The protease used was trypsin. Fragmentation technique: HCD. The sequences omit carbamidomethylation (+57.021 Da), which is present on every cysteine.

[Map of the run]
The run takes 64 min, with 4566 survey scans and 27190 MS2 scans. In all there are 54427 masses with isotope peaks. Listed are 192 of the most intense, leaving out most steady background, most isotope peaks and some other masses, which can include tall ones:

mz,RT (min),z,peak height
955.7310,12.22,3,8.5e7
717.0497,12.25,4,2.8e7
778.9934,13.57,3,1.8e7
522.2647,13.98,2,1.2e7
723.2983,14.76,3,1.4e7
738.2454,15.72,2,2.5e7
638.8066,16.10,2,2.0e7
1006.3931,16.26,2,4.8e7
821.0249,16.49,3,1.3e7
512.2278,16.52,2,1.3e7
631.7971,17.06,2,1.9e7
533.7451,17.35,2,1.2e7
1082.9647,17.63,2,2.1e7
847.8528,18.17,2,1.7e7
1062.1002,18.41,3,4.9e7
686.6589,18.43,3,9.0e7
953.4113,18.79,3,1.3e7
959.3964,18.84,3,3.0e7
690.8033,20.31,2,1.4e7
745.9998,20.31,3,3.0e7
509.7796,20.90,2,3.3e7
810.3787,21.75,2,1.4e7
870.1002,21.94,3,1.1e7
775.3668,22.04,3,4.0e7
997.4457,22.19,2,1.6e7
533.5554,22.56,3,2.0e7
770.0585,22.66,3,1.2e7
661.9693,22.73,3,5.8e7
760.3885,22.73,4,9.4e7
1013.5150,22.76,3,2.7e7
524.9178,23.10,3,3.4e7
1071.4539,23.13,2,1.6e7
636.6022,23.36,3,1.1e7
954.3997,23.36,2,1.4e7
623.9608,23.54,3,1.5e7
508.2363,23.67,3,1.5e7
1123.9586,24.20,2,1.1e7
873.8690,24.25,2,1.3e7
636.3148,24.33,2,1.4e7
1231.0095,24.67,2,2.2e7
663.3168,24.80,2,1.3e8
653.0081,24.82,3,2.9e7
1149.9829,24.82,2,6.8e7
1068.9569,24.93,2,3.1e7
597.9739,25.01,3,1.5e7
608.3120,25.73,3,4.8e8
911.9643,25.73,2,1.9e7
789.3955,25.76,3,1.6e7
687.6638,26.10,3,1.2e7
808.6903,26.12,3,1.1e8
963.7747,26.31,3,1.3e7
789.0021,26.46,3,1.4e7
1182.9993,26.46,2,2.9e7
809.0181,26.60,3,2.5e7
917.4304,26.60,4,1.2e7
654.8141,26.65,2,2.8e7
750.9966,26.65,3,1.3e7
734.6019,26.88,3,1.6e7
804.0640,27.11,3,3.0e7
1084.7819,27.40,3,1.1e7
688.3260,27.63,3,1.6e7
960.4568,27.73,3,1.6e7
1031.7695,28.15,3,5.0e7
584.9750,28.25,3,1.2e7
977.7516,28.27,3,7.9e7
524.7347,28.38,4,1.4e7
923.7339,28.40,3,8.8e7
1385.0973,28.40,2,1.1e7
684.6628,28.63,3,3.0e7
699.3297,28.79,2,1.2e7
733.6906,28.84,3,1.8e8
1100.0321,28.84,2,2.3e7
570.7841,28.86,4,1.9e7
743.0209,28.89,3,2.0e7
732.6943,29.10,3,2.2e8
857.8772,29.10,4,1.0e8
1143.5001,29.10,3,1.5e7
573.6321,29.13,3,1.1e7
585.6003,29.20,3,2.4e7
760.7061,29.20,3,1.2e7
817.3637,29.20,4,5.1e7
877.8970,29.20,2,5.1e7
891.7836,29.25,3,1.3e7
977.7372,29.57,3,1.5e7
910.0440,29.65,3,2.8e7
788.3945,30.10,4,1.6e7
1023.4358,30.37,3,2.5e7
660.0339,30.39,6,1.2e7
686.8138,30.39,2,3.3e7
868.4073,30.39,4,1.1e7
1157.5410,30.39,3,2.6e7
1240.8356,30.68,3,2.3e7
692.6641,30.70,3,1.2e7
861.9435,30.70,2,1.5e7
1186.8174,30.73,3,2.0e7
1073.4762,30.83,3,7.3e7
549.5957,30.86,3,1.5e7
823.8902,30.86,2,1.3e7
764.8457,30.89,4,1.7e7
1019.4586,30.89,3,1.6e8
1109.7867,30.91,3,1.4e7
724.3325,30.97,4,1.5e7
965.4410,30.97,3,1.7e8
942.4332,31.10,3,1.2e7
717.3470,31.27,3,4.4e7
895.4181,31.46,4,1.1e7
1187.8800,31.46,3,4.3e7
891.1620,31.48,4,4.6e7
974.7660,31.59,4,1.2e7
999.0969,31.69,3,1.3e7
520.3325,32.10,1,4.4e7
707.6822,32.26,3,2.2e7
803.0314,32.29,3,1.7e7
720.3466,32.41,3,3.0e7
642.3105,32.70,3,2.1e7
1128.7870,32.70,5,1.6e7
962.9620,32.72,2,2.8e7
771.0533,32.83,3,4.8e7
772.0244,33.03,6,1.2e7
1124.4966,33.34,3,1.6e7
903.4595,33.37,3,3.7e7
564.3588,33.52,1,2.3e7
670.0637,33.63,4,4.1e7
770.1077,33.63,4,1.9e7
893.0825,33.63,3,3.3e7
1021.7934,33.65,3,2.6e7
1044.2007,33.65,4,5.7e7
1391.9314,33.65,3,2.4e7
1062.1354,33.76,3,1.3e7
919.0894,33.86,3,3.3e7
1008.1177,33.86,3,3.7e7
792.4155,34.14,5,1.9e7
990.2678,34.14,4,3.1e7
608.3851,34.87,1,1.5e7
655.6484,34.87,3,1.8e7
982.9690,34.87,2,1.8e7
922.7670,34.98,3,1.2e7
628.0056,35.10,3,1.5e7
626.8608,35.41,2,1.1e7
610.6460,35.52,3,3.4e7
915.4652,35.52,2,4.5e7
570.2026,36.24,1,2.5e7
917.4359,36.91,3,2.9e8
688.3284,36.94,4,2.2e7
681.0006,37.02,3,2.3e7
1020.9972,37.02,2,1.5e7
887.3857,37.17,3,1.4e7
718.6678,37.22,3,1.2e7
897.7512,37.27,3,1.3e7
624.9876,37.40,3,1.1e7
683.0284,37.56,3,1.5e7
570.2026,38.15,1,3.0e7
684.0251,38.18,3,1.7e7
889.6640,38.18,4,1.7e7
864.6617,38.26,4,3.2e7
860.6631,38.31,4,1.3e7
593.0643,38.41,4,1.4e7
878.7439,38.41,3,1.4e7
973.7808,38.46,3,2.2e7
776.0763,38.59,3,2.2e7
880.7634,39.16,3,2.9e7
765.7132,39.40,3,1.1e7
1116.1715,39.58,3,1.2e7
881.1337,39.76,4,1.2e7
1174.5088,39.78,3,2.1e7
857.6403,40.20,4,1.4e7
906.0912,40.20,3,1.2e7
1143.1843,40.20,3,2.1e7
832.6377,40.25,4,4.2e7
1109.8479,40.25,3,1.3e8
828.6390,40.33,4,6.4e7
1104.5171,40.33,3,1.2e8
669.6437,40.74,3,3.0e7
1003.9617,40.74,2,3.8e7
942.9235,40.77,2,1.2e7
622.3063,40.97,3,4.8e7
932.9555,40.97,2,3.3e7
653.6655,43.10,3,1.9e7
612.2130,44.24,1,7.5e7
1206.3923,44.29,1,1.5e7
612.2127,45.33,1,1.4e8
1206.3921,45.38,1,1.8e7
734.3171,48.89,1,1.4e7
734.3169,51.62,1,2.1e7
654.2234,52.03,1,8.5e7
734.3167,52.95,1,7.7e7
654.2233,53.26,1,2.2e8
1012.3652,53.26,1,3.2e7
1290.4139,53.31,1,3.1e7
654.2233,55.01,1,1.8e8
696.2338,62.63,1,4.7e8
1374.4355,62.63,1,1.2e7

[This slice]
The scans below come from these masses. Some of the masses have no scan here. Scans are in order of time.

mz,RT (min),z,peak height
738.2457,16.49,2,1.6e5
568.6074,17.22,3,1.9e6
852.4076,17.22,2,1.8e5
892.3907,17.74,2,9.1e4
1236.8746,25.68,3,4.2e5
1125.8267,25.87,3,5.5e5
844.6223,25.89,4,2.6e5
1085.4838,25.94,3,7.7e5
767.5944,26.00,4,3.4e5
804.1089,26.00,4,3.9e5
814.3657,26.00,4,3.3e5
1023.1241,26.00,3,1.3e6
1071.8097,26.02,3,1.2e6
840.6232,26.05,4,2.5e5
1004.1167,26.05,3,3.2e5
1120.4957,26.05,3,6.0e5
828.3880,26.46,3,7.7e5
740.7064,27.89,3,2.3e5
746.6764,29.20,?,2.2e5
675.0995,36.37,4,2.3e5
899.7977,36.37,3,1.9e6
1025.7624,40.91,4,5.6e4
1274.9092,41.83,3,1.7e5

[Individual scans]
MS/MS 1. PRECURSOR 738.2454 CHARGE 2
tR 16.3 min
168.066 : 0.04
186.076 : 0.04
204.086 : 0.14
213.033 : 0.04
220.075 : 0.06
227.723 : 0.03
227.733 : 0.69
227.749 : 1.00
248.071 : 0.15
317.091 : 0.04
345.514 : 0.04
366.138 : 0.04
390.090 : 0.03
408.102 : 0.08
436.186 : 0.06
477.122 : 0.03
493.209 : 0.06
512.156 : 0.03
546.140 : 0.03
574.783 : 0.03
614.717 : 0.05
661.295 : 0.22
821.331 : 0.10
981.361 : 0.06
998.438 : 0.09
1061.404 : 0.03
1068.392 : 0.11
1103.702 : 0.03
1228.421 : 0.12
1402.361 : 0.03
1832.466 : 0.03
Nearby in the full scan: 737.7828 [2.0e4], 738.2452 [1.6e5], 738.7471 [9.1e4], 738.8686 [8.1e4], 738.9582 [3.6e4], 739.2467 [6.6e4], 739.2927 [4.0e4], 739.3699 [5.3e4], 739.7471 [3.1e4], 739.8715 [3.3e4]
Peak annotations: {"y6": 661.295, "b2": 248.071, "y10": 1228.421, "y9": 1068.392, "y7": 821.331, "b3": 408.102, "y4": 493.209, "y3": 436.186, "a2": 220.075, "y8": 981.361, "y10^2": 614.717, "b3-H2O": 390.090, "b4-H2O": 477.122}
Potential peptides:
1. SCCSCCPAGCEK: confident, 99%

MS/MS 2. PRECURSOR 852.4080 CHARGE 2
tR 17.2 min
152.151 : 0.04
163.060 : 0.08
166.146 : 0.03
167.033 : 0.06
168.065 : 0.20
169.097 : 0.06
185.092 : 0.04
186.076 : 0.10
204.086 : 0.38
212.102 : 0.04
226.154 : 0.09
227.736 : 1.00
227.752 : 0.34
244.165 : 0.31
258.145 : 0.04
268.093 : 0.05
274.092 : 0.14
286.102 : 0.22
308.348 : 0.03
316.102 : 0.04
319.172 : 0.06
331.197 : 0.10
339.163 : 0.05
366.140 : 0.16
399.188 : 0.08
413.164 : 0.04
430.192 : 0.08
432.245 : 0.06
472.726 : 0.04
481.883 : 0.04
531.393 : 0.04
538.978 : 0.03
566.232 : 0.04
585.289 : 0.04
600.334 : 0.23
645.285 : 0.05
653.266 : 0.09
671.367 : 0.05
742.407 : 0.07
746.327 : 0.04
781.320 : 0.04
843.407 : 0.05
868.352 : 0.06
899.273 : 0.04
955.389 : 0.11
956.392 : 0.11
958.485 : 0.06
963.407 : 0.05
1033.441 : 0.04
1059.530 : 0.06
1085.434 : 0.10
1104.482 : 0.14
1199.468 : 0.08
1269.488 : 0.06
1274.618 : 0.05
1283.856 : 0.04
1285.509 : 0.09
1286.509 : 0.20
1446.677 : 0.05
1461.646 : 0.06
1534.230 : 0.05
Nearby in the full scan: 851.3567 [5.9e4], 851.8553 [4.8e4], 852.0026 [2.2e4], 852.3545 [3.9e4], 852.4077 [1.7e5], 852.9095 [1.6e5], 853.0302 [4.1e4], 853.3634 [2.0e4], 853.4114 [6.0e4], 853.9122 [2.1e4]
Peak annotations: {"y2": 244.165, "y6": 600.334, "b12": 1104.482, "y3": 331.197, "y2-H2O": 226.154, "b4": 430.192, "y8": 742.407, "y4": 432.245, "y10": 958.485, "y11": 1059.530, "precursor-H2O^2": 843.407, "y16": 1446.677, "y14": 1274.618, "b7": 645.285, "y7": 671.367, "b11": 1033.441, "b2": 258.145, "b4-NH3": 413.164, "b8": 746.327}
Potential peptides:
1. KEGDGSATTDAAPATSPK: confident, 99%
Likely interfering peptide: DSTISNESSQSCSSGR/2 at m/z 851.35, with y3 319.172, y5 566.232, y6 653.266, y7 781.320, y8 868.352, y9 955.389, y12 1285.509

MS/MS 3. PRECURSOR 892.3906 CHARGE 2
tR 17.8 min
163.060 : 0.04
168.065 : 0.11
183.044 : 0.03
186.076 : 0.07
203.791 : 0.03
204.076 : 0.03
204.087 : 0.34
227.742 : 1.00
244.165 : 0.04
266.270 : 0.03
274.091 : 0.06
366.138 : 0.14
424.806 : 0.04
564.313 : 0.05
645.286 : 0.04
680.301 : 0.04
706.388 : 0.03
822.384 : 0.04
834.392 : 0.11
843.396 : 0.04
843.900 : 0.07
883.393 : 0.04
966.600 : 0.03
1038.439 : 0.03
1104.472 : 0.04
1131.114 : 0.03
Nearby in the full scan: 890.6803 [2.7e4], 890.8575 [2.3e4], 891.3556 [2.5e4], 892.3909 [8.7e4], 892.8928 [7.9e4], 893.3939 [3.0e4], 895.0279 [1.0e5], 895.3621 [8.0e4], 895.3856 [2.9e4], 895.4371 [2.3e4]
Relative to scan 2, the neutral mass is about 79.97 Da heavier. Shared peaks include scan 2's b7, b12 and y2. Shifted by that mass: that scan's y6 to 680.301, y8 to 822.384, y10 to 1038.439.
Peak annotations: {"precursor-H3PO4^2 iso1": 843.900, "b12": 1104.472, "precursor-H2O^2": 883.393, "precursor-H3PO4^2": 843.396, "y8": 822.384, "y2": 244.165, "b7": 645.286, "y6": 680.301, "y10": 1038.439}
Potential peptides:
1. KEGDGSATTDAAPATS(ph)PK: likely, 75%
2. KEGDGSATTDAAPAT(ph)SPK: unlikely, 10%
These differ only in where the modification sits.

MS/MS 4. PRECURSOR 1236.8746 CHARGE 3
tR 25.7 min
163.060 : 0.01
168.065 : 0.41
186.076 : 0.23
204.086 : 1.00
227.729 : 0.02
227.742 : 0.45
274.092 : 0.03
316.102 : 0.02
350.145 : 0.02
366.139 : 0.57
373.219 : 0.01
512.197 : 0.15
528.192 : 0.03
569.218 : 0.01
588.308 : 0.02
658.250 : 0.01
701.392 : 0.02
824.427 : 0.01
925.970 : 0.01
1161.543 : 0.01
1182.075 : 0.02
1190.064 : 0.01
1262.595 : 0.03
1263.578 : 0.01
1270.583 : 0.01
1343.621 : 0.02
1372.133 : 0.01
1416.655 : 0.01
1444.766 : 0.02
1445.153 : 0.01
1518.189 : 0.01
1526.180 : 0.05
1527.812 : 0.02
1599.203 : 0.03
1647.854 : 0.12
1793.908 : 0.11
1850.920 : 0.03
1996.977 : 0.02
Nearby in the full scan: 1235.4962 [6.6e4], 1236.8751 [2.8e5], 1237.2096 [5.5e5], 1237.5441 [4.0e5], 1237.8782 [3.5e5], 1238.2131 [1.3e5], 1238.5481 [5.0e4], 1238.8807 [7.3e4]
Peak annotations: {"HexNAc": 204.086, "HexHexNAc": 366.139, "HexNAc-2H2O": 168.065, "HexNAc-H2O": 186.076, "HexHexNAcFuc": 512.197, "Y1": 1647.854, "Y1+Fuc": 1793.908, "Hex2HexNAc": 528.192, "Y2": 1850.920, "Y2+Fuc": 1996.977, "Y0": 1444.766, "y6": 701.392, "y5": 588.308, "Y2^2": 925.970, "y3": 373.219, "Y1^2": 824.427}
Potential peptides:
1. ANSTGTLVITNPTR carrying about 2264 Da of N-glycan of unsettled composition: probable, 90%

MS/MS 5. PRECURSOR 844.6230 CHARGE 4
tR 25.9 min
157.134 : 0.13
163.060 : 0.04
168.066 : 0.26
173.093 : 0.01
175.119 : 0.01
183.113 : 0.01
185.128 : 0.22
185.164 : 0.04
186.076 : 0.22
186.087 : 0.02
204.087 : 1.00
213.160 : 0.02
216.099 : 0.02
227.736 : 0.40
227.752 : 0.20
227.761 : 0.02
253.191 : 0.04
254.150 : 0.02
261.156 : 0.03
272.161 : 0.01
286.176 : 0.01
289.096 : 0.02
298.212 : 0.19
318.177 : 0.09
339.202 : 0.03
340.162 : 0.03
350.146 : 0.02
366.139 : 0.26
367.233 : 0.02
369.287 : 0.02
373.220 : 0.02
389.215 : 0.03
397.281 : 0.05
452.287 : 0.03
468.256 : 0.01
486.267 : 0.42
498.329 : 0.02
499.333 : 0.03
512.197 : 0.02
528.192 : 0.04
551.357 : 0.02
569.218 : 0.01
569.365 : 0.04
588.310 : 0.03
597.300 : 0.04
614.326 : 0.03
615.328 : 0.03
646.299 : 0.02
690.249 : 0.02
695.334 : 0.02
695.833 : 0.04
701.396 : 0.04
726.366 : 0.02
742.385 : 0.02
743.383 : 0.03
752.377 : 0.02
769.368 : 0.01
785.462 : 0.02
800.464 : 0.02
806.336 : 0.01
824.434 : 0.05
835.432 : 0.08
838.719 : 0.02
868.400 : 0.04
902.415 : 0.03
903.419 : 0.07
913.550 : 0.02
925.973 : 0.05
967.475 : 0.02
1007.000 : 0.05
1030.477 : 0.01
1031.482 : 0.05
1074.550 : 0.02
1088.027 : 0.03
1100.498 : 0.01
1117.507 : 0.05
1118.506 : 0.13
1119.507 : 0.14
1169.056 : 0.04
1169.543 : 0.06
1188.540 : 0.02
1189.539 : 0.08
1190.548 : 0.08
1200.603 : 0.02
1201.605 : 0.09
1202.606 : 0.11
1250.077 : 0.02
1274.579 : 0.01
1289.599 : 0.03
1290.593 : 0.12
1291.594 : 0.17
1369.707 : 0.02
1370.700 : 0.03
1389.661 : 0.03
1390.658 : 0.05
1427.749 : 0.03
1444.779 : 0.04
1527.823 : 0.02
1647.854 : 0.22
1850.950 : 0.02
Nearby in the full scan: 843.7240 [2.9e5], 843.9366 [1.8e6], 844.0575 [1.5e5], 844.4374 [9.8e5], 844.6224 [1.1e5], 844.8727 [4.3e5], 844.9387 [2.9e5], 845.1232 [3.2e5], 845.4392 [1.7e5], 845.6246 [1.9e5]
Peak annotations: {"HexNAc": 204.087, "HexNAc-2H2O": 168.066, "HexHexNAc": 366.139, "Y1": 1647.854, "HexNAc-H2O": 186.076, "Y3^2": 1007.000, "Y1^2": 824.434, "Y2^2": 925.973, "y6": 701.396, "Y0": 1444.779, "Hex2HexNAc": 528.192, "Y5^2": 1169.056, "Y4^2": 1088.027, "y5": 588.310, "y7": 800.464, "y3": 373.220, "GTL-H2O internal": 254.150, "b2": 186.087, "Y2": 1850.950, "HexHexNAcFuc": 512.197, "y8": 913.550, "GTL internal": 272.161, "y1": 175.119}
Potential peptides:
1. AN(HexNAc4Hex6Fuc1)STGTLVITNPTR: probable, 90%

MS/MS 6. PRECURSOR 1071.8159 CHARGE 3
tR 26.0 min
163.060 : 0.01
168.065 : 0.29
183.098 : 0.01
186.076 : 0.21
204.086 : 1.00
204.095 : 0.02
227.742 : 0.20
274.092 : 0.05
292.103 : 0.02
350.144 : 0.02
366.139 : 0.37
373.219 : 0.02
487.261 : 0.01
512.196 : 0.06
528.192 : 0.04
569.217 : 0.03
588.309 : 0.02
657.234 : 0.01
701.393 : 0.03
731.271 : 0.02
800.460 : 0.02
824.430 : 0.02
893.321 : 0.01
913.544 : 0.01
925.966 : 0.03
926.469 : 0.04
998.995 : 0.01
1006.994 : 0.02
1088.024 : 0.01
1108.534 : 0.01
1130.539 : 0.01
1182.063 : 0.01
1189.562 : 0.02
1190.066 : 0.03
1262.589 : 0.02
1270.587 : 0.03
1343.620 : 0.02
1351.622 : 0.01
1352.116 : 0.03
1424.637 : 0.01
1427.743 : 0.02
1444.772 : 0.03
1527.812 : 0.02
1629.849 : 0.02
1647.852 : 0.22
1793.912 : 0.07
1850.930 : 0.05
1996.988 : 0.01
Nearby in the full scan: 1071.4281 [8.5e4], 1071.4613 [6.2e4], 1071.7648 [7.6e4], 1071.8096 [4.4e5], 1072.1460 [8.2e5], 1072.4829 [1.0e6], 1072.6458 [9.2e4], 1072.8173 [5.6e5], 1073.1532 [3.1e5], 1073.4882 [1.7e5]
Peak annotations: {"HexNAc": 204.086, "HexHexNAc": 366.139, "HexNAc-2H2O": 168.065, "Y1": 1647.852, "HexNAc-H2O": 186.076, "Y1+Fuc": 1793.912, "HexHexNAcFuc": 512.196, "Y2": 1850.930, "Y2^2 iso1": 926.469, "Hex2HexNAc": 528.192, "Y0": 1444.772, "y6": 701.393, "Y2^2": 925.966, "y5": 588.309, "Y1^2": 824.430, "y3": 373.219, "y7": 800.460, "Y3^2": 1006.994, "Y2+Fuc^2": 998.995, "y4": 487.261, "y8": 913.544, "Y4^2": 1088.024, "Y2+Fuc": 1996.988}
Potential peptides:
1. ANSTGTLVITNPTR carrying about 1769 Da of N-glycan of unsettled composition: probable, 90%

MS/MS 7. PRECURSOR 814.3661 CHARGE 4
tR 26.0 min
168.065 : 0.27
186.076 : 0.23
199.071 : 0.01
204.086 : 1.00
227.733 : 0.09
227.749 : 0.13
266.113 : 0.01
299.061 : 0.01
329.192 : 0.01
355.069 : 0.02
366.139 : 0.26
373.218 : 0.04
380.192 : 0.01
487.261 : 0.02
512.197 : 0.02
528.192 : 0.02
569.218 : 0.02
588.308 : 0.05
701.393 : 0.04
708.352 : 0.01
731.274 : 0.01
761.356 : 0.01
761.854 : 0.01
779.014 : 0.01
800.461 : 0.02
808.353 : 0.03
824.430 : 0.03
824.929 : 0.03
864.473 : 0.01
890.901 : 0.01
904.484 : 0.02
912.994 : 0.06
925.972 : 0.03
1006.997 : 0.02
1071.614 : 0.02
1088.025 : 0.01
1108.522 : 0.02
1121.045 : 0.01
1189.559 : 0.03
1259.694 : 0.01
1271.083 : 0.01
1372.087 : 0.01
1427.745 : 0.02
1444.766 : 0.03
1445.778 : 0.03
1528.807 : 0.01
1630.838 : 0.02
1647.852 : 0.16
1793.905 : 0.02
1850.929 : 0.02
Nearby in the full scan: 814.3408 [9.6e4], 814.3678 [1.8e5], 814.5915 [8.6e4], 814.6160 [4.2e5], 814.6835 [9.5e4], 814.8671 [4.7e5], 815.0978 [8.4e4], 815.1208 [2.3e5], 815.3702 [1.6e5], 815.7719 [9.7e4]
Peak annotations: {"HexNAc": 204.086, "HexNAc-2H2O": 168.065, "HexHexNAc": 366.139, "HexNAc-H2O": 186.076, "Y1": 1647.852, "y5": 588.308, "y6": 701.393, "y3": 373.218, "Y1^2 iso1": 824.929, "Y2^2": 925.972, "Y1^2": 824.430, "Y0 iso1": 1445.778, "Y0": 1444.766, "HexHexNAcFuc": 512.197, "Y2": 1850.929, "y7": 800.461, "y4": 487.261, "Y3^2": 1006.997, "Hex2HexNAc": 528.192, "Y1+Fuc": 1793.905, "y10": 1071.614, "Y4^2": 1088.025, "y12": 1259.694}
Potential peptides:
1. AN(HexNAc5Hex4Fuc1)STGTLVITNPTR: probable, 90%

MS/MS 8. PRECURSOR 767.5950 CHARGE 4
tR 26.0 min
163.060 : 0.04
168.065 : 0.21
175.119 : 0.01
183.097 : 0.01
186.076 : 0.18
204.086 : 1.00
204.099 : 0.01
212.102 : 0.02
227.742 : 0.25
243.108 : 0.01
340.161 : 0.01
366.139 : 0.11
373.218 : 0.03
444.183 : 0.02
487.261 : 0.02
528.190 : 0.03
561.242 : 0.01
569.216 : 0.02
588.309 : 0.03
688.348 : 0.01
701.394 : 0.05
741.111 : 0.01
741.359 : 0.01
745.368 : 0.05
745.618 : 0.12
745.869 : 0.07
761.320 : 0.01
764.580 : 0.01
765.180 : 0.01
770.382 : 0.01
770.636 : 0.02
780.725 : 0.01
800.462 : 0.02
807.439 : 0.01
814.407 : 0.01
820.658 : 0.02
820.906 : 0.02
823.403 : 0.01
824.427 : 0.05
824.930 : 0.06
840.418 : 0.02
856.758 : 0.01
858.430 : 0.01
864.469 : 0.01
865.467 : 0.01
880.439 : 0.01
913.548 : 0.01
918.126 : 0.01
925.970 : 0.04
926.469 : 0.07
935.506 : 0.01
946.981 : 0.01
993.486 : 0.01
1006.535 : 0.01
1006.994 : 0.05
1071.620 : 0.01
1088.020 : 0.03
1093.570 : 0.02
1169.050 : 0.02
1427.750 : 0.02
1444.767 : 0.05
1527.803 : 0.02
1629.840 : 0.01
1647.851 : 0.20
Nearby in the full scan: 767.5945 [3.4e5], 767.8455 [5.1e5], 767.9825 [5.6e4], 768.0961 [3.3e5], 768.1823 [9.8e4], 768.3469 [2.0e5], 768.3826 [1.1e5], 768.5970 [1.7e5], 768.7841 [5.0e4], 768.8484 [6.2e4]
Peak annotations: {"HexNAc": 204.086, "HexNAc-2H2O": 168.065, "Y1": 1647.851, "HexNAc-H2O": 186.076, "HexHexNAc": 366.139, "Y2^2 iso1": 926.469, "Y1^2 iso1": 824.930, "Y3^2": 1006.994, "Y0": 1444.767, "y6": 701.394, "Y1^2": 824.427, "Y2^2": 925.970, "y5": 588.309, "Hex2HexNAc": 528.190, "y3": 373.218, "Y4^2": 1088.020, "y7": 800.462, "NP internal": 212.102, "y4": 487.261, "Y5^2": 1169.050, "y1": 175.119, "y8": 913.548, "y10": 1071.620}
Potential peptides:
1. AN(HexNAc4Hex5)STGTLVITNPTR: probable, 90%

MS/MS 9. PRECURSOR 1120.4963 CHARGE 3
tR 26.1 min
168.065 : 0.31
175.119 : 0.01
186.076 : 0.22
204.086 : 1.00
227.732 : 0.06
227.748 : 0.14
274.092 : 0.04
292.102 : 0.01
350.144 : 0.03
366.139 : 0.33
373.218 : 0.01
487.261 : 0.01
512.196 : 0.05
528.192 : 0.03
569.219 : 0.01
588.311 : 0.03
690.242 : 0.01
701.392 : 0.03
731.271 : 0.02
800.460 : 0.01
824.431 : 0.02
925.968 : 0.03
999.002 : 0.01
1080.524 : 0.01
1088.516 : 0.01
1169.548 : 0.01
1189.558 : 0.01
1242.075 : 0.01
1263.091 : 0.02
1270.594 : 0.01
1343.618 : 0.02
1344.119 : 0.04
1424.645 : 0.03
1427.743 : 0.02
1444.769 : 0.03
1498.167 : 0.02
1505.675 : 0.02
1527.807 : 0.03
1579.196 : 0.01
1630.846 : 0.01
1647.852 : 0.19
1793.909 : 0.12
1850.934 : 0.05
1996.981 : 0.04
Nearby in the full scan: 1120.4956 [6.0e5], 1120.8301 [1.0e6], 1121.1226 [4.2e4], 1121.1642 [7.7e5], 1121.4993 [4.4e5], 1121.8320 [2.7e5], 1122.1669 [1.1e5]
Peak annotations: {"HexNAc": 204.086, "HexHexNAc": 366.139, "HexNAc-2H2O": 168.065, "HexNAc-H2O": 186.076, "Y1": 1647.852, "Y1+Fuc": 1793.909, "Y2": 1850.934, "HexHexNAcFuc": 512.196, "Y2+Fuc": 1996.981, "Hex2HexNAc": 528.192, "y6": 701.392, "Y2^2": 925.968, "Y0": 1444.769, "y5": 588.311, "Y1^2": 824.431, "y3": 373.218, "Y2+Fuc^2": 999.002, "y4": 487.261, "y7": 800.460, "y1": 175.119}
Potential peptides:
1. ANSTGTLVITNPTR plus an N-glycan near 1915 Da; its composition is open: probable, 90%

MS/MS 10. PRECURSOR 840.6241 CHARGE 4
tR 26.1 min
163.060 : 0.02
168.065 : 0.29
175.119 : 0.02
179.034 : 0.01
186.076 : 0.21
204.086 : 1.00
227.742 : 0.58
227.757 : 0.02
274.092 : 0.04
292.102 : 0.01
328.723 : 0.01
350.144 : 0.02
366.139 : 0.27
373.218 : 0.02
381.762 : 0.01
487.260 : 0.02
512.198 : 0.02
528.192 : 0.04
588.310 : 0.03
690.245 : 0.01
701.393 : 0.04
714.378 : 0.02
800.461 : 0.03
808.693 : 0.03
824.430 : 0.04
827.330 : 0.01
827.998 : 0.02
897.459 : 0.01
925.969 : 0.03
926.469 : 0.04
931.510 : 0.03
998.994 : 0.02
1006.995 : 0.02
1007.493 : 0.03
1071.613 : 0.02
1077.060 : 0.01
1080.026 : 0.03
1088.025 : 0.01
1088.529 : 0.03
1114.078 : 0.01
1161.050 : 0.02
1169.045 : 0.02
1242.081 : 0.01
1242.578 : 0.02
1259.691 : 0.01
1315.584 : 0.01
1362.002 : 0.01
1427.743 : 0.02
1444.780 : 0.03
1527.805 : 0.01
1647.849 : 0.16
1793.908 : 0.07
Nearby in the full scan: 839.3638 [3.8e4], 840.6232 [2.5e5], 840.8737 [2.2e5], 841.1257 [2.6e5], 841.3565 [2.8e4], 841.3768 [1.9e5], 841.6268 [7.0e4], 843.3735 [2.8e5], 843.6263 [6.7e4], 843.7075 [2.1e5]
Peak annotations: {"HexNAc": 204.086, "HexNAc-2H2O": 168.065, "HexHexNAc": 366.139, "HexNAc-H2O": 186.076, "Y1": 1647.849, "Y1+Fuc": 1793.908, "Y2^2 iso1": 926.469, "y6": 701.393, "Hex2HexNAc": 528.192, "Y1^2": 824.430, "Y3^2 iso1": 1007.493, "Y0": 1444.780, "y7": 800.461, "y5": 588.310, "Y2^2": 925.969, "y3": 373.218, "Y3^2": 1006.995, "Y5^2": 1169.045, "y4": 487.260, "y1": 175.119, "Y2+Fuc^2": 998.994, "HexHexNAcFuc": 512.198, "y10": 1071.613, "Y1+Fuc^2": 897.459, "Y4^2": 1088.025, "y12": 1259.691}
Potential peptides:
1. ANSTGTLVITNPTR, glycosylated (about 1915 Da of glycan, composition uncertain): probable, 90%

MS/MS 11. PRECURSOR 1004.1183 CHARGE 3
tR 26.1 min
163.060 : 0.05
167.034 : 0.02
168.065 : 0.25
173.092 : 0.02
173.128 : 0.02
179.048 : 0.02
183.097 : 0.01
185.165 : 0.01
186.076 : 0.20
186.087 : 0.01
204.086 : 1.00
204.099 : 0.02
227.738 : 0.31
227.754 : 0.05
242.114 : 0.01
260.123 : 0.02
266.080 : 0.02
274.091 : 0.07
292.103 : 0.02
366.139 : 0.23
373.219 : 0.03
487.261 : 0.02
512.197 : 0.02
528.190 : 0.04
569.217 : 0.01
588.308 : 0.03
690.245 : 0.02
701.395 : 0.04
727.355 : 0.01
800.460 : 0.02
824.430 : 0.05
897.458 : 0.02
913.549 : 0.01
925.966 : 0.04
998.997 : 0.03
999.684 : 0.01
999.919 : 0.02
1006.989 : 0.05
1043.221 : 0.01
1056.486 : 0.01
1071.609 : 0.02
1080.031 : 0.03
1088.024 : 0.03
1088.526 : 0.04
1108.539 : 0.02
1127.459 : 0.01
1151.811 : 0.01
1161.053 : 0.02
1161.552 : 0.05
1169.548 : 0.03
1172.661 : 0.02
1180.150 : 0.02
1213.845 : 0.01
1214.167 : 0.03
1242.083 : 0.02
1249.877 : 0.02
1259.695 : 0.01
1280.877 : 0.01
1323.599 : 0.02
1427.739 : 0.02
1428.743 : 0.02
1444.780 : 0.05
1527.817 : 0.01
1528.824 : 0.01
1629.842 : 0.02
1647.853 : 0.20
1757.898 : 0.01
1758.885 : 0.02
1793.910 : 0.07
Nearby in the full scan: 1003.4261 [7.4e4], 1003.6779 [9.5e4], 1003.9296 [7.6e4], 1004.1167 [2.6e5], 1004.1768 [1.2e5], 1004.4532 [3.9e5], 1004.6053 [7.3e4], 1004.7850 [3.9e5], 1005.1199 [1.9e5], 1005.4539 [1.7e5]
Peak annotations: {"HexNAc": 204.086, "HexNAc-2H2O": 168.065, "HexHexNAc": 366.139, "Y1": 1647.853, "HexNAc-H2O": 186.076, "Y1+Fuc": 1793.910, "Y3^2": 1006.989, "Y1^2": 824.430, "Y0": 1444.780, "Y4^2 iso1": 1088.526, "Hex2HexNAc": 528.190, "y6": 701.395, "Y2^2": 925.966, "y5": 588.308, "y3": 373.219, "Y2+Fuc^2": 998.997, "Y4^2": 1088.024, "HexHexNAcFuc": 512.197, "y7": 800.460, "Y1+Fuc^2": 897.458, "y4": 487.261, "y10": 1071.609, "y11": 1172.661, "TGT internal": 260.123, "TGT-H2O internal": 242.114, "y8": 913.549, "y12": 1259.695, "b8-NH3": 727.355, "b2": 186.087}
Potential peptides:
1. ANSTGTLVITNPTR carrying about 1566 Da of N-glycan of unsettled composition: probable, 90%

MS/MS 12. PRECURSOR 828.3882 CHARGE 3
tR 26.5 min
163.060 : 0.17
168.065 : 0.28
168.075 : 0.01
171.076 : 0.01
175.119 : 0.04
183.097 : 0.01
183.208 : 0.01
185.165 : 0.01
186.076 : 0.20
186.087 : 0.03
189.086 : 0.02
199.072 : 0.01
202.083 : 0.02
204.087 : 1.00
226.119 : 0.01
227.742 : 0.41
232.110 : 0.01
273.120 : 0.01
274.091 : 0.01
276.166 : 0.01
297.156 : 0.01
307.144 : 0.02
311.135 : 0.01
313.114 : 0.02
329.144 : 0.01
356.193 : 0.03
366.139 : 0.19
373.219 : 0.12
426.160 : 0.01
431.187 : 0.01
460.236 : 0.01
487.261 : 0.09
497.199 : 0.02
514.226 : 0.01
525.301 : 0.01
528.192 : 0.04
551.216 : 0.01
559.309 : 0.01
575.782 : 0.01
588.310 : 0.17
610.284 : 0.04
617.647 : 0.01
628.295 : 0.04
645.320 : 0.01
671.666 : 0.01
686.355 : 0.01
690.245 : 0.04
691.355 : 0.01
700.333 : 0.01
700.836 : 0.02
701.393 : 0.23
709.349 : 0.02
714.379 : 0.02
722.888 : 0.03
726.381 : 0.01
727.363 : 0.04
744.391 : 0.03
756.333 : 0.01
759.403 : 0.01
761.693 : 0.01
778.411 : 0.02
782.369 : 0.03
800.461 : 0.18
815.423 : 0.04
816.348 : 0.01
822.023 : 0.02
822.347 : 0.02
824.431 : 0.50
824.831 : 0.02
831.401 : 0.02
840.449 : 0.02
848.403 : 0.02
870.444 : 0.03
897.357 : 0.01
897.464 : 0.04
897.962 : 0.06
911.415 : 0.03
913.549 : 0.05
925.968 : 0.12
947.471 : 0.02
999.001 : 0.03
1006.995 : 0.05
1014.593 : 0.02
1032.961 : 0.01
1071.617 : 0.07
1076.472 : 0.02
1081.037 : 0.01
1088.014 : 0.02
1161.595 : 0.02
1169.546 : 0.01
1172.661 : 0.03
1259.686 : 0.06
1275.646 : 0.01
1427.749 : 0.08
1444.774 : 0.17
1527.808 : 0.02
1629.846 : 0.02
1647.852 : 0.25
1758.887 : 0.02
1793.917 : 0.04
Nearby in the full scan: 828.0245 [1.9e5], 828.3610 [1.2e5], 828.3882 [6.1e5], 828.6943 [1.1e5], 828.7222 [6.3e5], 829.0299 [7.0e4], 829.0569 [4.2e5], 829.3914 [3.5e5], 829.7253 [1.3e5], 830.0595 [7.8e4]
Peak annotations: {"HexNAc": 204.087, "Y1^2": 824.431, "HexNAc-2H2O": 168.065, "Y1": 1647.852, "y6": 701.393, "HexNAc-H2O": 186.076, "HexHexNAc": 366.139, "y7": 800.461, "y5": 588.310, "Y0": 1444.774, "Y2^2": 925.968, "y3": 373.219, "y4": 487.261, "y10": 1071.617, "y12": 1259.686, "Y1+Fuc^2 iso1": 897.962, "y8": 913.549, "Y3^2": 1006.995, "Y1+Fuc": 1793.917, "Y1+Fuc^2": 897.464, "b8-NH3": 727.363, "Hex2HexNAc": 528.192, "b7-NH3": 628.295, "y1": 175.119, "y3-NH3": 356.193, "y11": 1172.661, "Y0^2": 722.888, "Y2+Fuc^2": 999.001, "b8": 744.391, "b2": 186.087, "y9": 1014.593, "Y4^2": 1088.014, "NS internal": 202.083, "b9-NH3": 840.449, "ST internal": 189.086, "b6-H2O": 514.226, "y2": 276.166, "Y3^3": 671.666, "ST-H2O internal": 171.076, "b8-H2O": 726.381, "b3": 273.120, "b7": 645.320, "b2-H2O": 168.075, "Y2^3": 617.647, "b5": 431.187}
Potential peptides:
1. AN(HexNAc2Hex3Fuc1)STGTLVITNPTR: probable, 90%

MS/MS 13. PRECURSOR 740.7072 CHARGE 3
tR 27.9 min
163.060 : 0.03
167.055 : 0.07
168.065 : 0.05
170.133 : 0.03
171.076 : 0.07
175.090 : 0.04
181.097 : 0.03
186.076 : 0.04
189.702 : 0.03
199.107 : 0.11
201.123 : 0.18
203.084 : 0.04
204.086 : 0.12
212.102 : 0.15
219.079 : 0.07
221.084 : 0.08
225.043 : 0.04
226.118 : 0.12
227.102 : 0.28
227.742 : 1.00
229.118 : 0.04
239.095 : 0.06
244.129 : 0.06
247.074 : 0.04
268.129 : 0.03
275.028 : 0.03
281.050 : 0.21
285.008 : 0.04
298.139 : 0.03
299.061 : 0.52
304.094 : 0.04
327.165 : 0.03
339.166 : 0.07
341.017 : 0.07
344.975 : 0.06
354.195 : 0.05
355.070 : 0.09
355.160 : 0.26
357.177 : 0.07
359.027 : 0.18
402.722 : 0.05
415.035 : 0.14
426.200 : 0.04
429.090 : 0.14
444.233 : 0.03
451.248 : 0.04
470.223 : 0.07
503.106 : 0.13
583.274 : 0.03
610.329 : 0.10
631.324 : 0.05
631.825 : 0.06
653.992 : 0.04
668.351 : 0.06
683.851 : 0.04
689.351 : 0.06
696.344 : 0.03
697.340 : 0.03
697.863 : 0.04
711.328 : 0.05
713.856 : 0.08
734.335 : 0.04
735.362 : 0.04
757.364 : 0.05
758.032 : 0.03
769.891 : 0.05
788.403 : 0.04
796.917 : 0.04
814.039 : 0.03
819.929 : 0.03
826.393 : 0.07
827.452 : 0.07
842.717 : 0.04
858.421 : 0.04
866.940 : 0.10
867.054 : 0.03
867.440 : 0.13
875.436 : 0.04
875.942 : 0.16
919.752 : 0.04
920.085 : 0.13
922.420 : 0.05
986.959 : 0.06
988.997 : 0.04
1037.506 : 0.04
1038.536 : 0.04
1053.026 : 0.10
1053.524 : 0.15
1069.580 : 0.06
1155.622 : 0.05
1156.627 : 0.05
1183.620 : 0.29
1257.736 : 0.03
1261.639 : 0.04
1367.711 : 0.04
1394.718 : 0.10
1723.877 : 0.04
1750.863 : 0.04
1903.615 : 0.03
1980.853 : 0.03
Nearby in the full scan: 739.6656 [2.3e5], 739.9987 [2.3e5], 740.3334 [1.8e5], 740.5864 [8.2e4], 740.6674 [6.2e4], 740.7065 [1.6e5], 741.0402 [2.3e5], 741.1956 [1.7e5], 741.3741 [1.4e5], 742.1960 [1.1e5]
Peak annotations: {"b11": 1183.620, "y2-NH3": 227.102, "y3-H2O": 355.160, "a2": 201.123, "b17^2": 875.942, "b20^2 iso1": 1053.524, "b17-NH3^2": 867.440, "y2-H2O": 226.118, "b13": 1394.718, "b17-H2O^2": 866.940, "b5": 610.329, "b20^2": 1053.026, "y4": 470.223, "b3": 357.177, "b3-H2O": 339.166, "y8": 826.393, "y2": 244.129, "b13-NH3^2": 689.351, "b10": 1069.580, "a11 iso1": 1156.627, "b6^2": 354.195, "y9-H2O": 922.420, "a11": 1155.622, "y7-H2O": 711.328, "b7^2": 402.722, "APEQ internal": 426.200, "b19^2": 988.997, "b2": 229.118, "b8^2": 451.248, "b15^2": 796.917, "b13^2": 697.863, "b15-NH3^2": 788.403, "y17-NH3^2": 875.436, "APE internal": 298.139, "PTSAPE internal": 583.274}
Potential peptides:
1. DIQPRPPPPANPNPTSAPEQP: confident, 99%

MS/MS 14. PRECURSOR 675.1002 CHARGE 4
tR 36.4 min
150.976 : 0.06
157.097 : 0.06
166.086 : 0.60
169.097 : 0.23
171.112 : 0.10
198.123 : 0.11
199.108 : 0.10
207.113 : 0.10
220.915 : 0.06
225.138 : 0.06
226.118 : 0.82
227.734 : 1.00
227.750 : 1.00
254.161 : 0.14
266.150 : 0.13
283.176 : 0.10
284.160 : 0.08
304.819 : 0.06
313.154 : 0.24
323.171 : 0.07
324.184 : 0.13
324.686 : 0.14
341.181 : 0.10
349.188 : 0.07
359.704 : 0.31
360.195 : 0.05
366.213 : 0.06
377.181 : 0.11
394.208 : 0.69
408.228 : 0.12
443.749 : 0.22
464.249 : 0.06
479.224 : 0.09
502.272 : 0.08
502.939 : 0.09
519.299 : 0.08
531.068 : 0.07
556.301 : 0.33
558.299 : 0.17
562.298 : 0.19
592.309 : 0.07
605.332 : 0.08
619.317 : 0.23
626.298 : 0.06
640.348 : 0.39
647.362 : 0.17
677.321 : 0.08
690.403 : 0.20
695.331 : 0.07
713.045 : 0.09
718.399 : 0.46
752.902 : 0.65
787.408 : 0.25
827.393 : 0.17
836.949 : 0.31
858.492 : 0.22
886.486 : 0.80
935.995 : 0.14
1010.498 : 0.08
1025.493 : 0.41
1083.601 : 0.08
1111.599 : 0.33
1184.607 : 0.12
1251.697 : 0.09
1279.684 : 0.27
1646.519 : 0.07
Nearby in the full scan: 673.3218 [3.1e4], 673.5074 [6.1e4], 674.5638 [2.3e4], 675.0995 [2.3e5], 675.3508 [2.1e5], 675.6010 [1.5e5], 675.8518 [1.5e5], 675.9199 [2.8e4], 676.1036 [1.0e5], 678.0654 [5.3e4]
Peak annotations: {"PQ internal": 226.118, "b9": 886.486, "PPAQ internal": 394.208, "b15^2": 752.902, "y1": 166.086, "b7": 718.399, "y10": 1025.493, "b13^2": 640.348, "b11^2": 556.301, "b11": 1111.599, "b17^2": 836.949, "b7^2": 359.704, "b13": 1279.684, "y2": 313.154, "PQPAPQ internal": 619.317, "PA internal": 169.097, "a9": 858.492, "b9^2": 443.749, "a7": 690.403, "PPPAQA internal": 562.298, "y8": 827.393, "b6": 647.362, "b2": 254.161, "b19^2": 935.995, "b6^2": 324.184, "PPA internal": 266.150, "b8^2": 408.228, "b25-NH3^2": 1184.607, "PQ-CO internal": 198.123, "PT internal": 199.108, "PT-CO internal": 171.112, "PSVG internal": 341.181, "a13": 1251.697, "b5": 519.299, "b5-NH3": 502.272, "a11": 1083.601, "PSV internal": 284.160, "PQPAPT internal": 592.309, "PQP internal": 323.171, "PAPTP internal": 464.249, "VG internal": 157.097}
Potential peptides:
1. RPPPAQAPAPQPAPQPAPTPSVGSSFF: confident, 98%

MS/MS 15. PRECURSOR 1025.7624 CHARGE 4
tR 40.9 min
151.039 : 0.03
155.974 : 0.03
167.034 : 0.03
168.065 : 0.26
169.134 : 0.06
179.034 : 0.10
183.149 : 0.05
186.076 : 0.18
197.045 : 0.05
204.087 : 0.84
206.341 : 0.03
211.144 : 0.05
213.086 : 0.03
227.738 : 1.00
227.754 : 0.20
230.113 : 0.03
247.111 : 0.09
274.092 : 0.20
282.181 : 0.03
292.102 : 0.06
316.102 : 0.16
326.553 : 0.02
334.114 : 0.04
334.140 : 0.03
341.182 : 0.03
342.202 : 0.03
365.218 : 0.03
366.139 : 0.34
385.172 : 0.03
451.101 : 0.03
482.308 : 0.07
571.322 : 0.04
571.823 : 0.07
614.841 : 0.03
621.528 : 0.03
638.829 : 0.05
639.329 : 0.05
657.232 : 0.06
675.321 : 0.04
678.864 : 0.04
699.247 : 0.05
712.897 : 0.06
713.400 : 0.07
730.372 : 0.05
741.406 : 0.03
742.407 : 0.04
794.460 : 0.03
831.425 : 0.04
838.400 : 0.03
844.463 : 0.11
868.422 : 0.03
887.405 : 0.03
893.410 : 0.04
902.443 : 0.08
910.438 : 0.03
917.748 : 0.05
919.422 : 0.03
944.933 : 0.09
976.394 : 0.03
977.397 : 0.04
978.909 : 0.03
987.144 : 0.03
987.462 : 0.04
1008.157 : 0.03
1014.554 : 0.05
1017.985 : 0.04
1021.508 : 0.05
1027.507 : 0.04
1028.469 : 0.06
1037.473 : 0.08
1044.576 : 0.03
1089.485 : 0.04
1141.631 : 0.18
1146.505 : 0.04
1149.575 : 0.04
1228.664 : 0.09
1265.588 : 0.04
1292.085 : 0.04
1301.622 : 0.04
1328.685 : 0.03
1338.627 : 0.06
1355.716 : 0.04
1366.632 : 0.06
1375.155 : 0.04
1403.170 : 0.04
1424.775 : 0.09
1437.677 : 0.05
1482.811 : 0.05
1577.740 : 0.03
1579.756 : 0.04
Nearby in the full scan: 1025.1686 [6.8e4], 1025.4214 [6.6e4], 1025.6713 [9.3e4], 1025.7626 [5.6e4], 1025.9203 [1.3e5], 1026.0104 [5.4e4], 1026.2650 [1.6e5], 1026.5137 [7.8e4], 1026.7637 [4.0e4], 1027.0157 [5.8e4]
Peak annotations: {"y10": 1141.631, "y7": 844.463, "y13": 1424.775, "y11": 1228.664, "b20^2": 1037.473, "y4": 482.308, "y13^2 iso1": 713.400, "b20-H2O^2": 1028.469, "y13^2": 712.897, "b26^2": 1338.627, "precursor-NH3^4": 1021.508, "y10^2": 571.322, "b8 iso1": 977.397, "b10": 1146.505, "b9": 1089.485, "y14^2": 741.406, "b8": 976.394, "y11^2": 614.841, "y9": 1044.576}
Potential peptides:
1. EHPEQEPELGGPSTANVDSVPIATYGPVSPTVSFQPLPR: probable, 90%

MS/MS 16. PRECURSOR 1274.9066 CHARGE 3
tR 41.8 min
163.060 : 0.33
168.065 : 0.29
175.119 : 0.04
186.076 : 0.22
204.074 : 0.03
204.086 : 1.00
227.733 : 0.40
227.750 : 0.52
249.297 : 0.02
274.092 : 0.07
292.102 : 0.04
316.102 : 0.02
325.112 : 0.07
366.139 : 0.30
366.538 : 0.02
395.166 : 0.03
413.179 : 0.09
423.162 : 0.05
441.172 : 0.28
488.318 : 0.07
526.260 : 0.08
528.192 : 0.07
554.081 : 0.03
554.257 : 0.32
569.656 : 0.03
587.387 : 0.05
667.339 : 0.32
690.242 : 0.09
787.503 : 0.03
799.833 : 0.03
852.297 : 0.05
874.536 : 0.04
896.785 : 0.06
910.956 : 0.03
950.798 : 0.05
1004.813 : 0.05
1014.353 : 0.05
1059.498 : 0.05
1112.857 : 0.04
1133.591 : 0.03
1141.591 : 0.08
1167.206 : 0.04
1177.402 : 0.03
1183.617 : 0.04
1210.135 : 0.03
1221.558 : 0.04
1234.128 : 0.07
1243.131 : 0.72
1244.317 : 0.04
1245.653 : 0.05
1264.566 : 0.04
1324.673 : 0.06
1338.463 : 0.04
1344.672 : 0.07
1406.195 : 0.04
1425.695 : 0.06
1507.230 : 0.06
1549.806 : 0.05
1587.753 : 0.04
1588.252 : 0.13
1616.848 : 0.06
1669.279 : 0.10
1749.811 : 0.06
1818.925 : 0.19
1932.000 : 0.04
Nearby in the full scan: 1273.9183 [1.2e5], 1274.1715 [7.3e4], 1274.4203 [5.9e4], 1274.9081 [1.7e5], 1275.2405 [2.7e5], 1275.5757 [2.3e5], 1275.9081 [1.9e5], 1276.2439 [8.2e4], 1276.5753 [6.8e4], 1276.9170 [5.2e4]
Peak annotations: {"HexNAc": 204.086, "Y1^2": 1243.131, "b6": 667.339, "b5": 554.257, "HexHexNAc": 366.139, "HexNAc-2H2O": 168.065, "b4": 441.172, "HexNAc-H2O": 186.076, "Y5^2 iso1": 1588.252, "a4": 413.179, "a5": 526.260, "Y0^2": 1141.591, "y4": 488.318, "Y2^2": 1344.672, "Hex2HexNAc": 528.192, "Y2^3": 896.785, "Y3^2": 1425.695, "b4-H2O": 423.162, "Y3^3": 950.798, "Y4^3": 1004.813, "y5": 587.387, "Y5^2": 1587.753, "y1": 175.119, "y8": 874.536, "y7": 787.503}
Potential peptides:
1. DSTHIIPGDNPFNSSLVSLIR, glycosylated (about 1541 Da of glycan, composition uncertain): probable, 90%

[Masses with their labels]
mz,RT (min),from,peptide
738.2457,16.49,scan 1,SCCSCCPAGCEK
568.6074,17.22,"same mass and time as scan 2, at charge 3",KEGDGSATTDAAPATSPK
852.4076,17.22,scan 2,KEGDGSATTDAAPATSPK
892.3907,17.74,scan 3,KEGDGSATTDAAPATS(ph)PK (site uncertain)
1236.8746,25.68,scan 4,"ANSTGTLVITNPTR, glycosylated (about 2264 Da of glycan, composition uncertain)"
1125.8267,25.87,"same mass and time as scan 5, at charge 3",AN(HexNAc4Hex6Fuc1)STGTLVITNPTR
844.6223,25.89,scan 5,AN(HexNAc4Hex6Fuc1)STGTLVITNPTR
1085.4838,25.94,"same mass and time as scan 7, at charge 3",AN(HexNAc5Hex4Fuc1)STGTLVITNPTR
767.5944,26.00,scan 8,AN(HexNAc4Hex5)STGTLVITNPTR
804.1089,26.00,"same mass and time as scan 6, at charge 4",ANSTGTLVITNPTR carrying about 1769 Da of N-glycan of unsettled composition
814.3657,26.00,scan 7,AN(HexNAc5Hex4Fuc1)STGTLVITNPTR
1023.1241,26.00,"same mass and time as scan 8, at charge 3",AN(HexNAc4Hex5)STGTLVITNPTR
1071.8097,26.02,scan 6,"ANSTGTLVITNPTR with an N-glycan of about 1769 Da, composition not settled"
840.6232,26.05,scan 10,"ANSTGTLVITNPTR, glycosylated (about 1915 Da of glycan, composition uncertain)"
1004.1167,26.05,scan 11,ANSTGTLVITNPTR carrying about 1566 Da of N-glycan of unsettled composition
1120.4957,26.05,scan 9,"ANSTGTLVITNPTR, glycosylated (about 1915 Da of glycan, composition uncertain)"
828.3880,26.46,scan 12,AN(HexNAc2Hex3Fuc1)STGTLVITNPTR
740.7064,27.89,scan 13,DIQPRPPPPANPNPTSAPEQP
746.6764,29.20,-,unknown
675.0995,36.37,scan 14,RPPPAQAPAPQPAPQPAPTPSVGSSFF
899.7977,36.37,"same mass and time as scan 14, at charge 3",RPPPAQAPAPQPAPQPAPTPSVGSSFF
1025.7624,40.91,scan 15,EHPEQEPELGGPSTANVDSVPIATYGPVSPTVSFQPLPR
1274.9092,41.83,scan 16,DSTHIIPGDNPFNSSLVSLIR carrying about 1541 Da of N-glycan of unsettled composition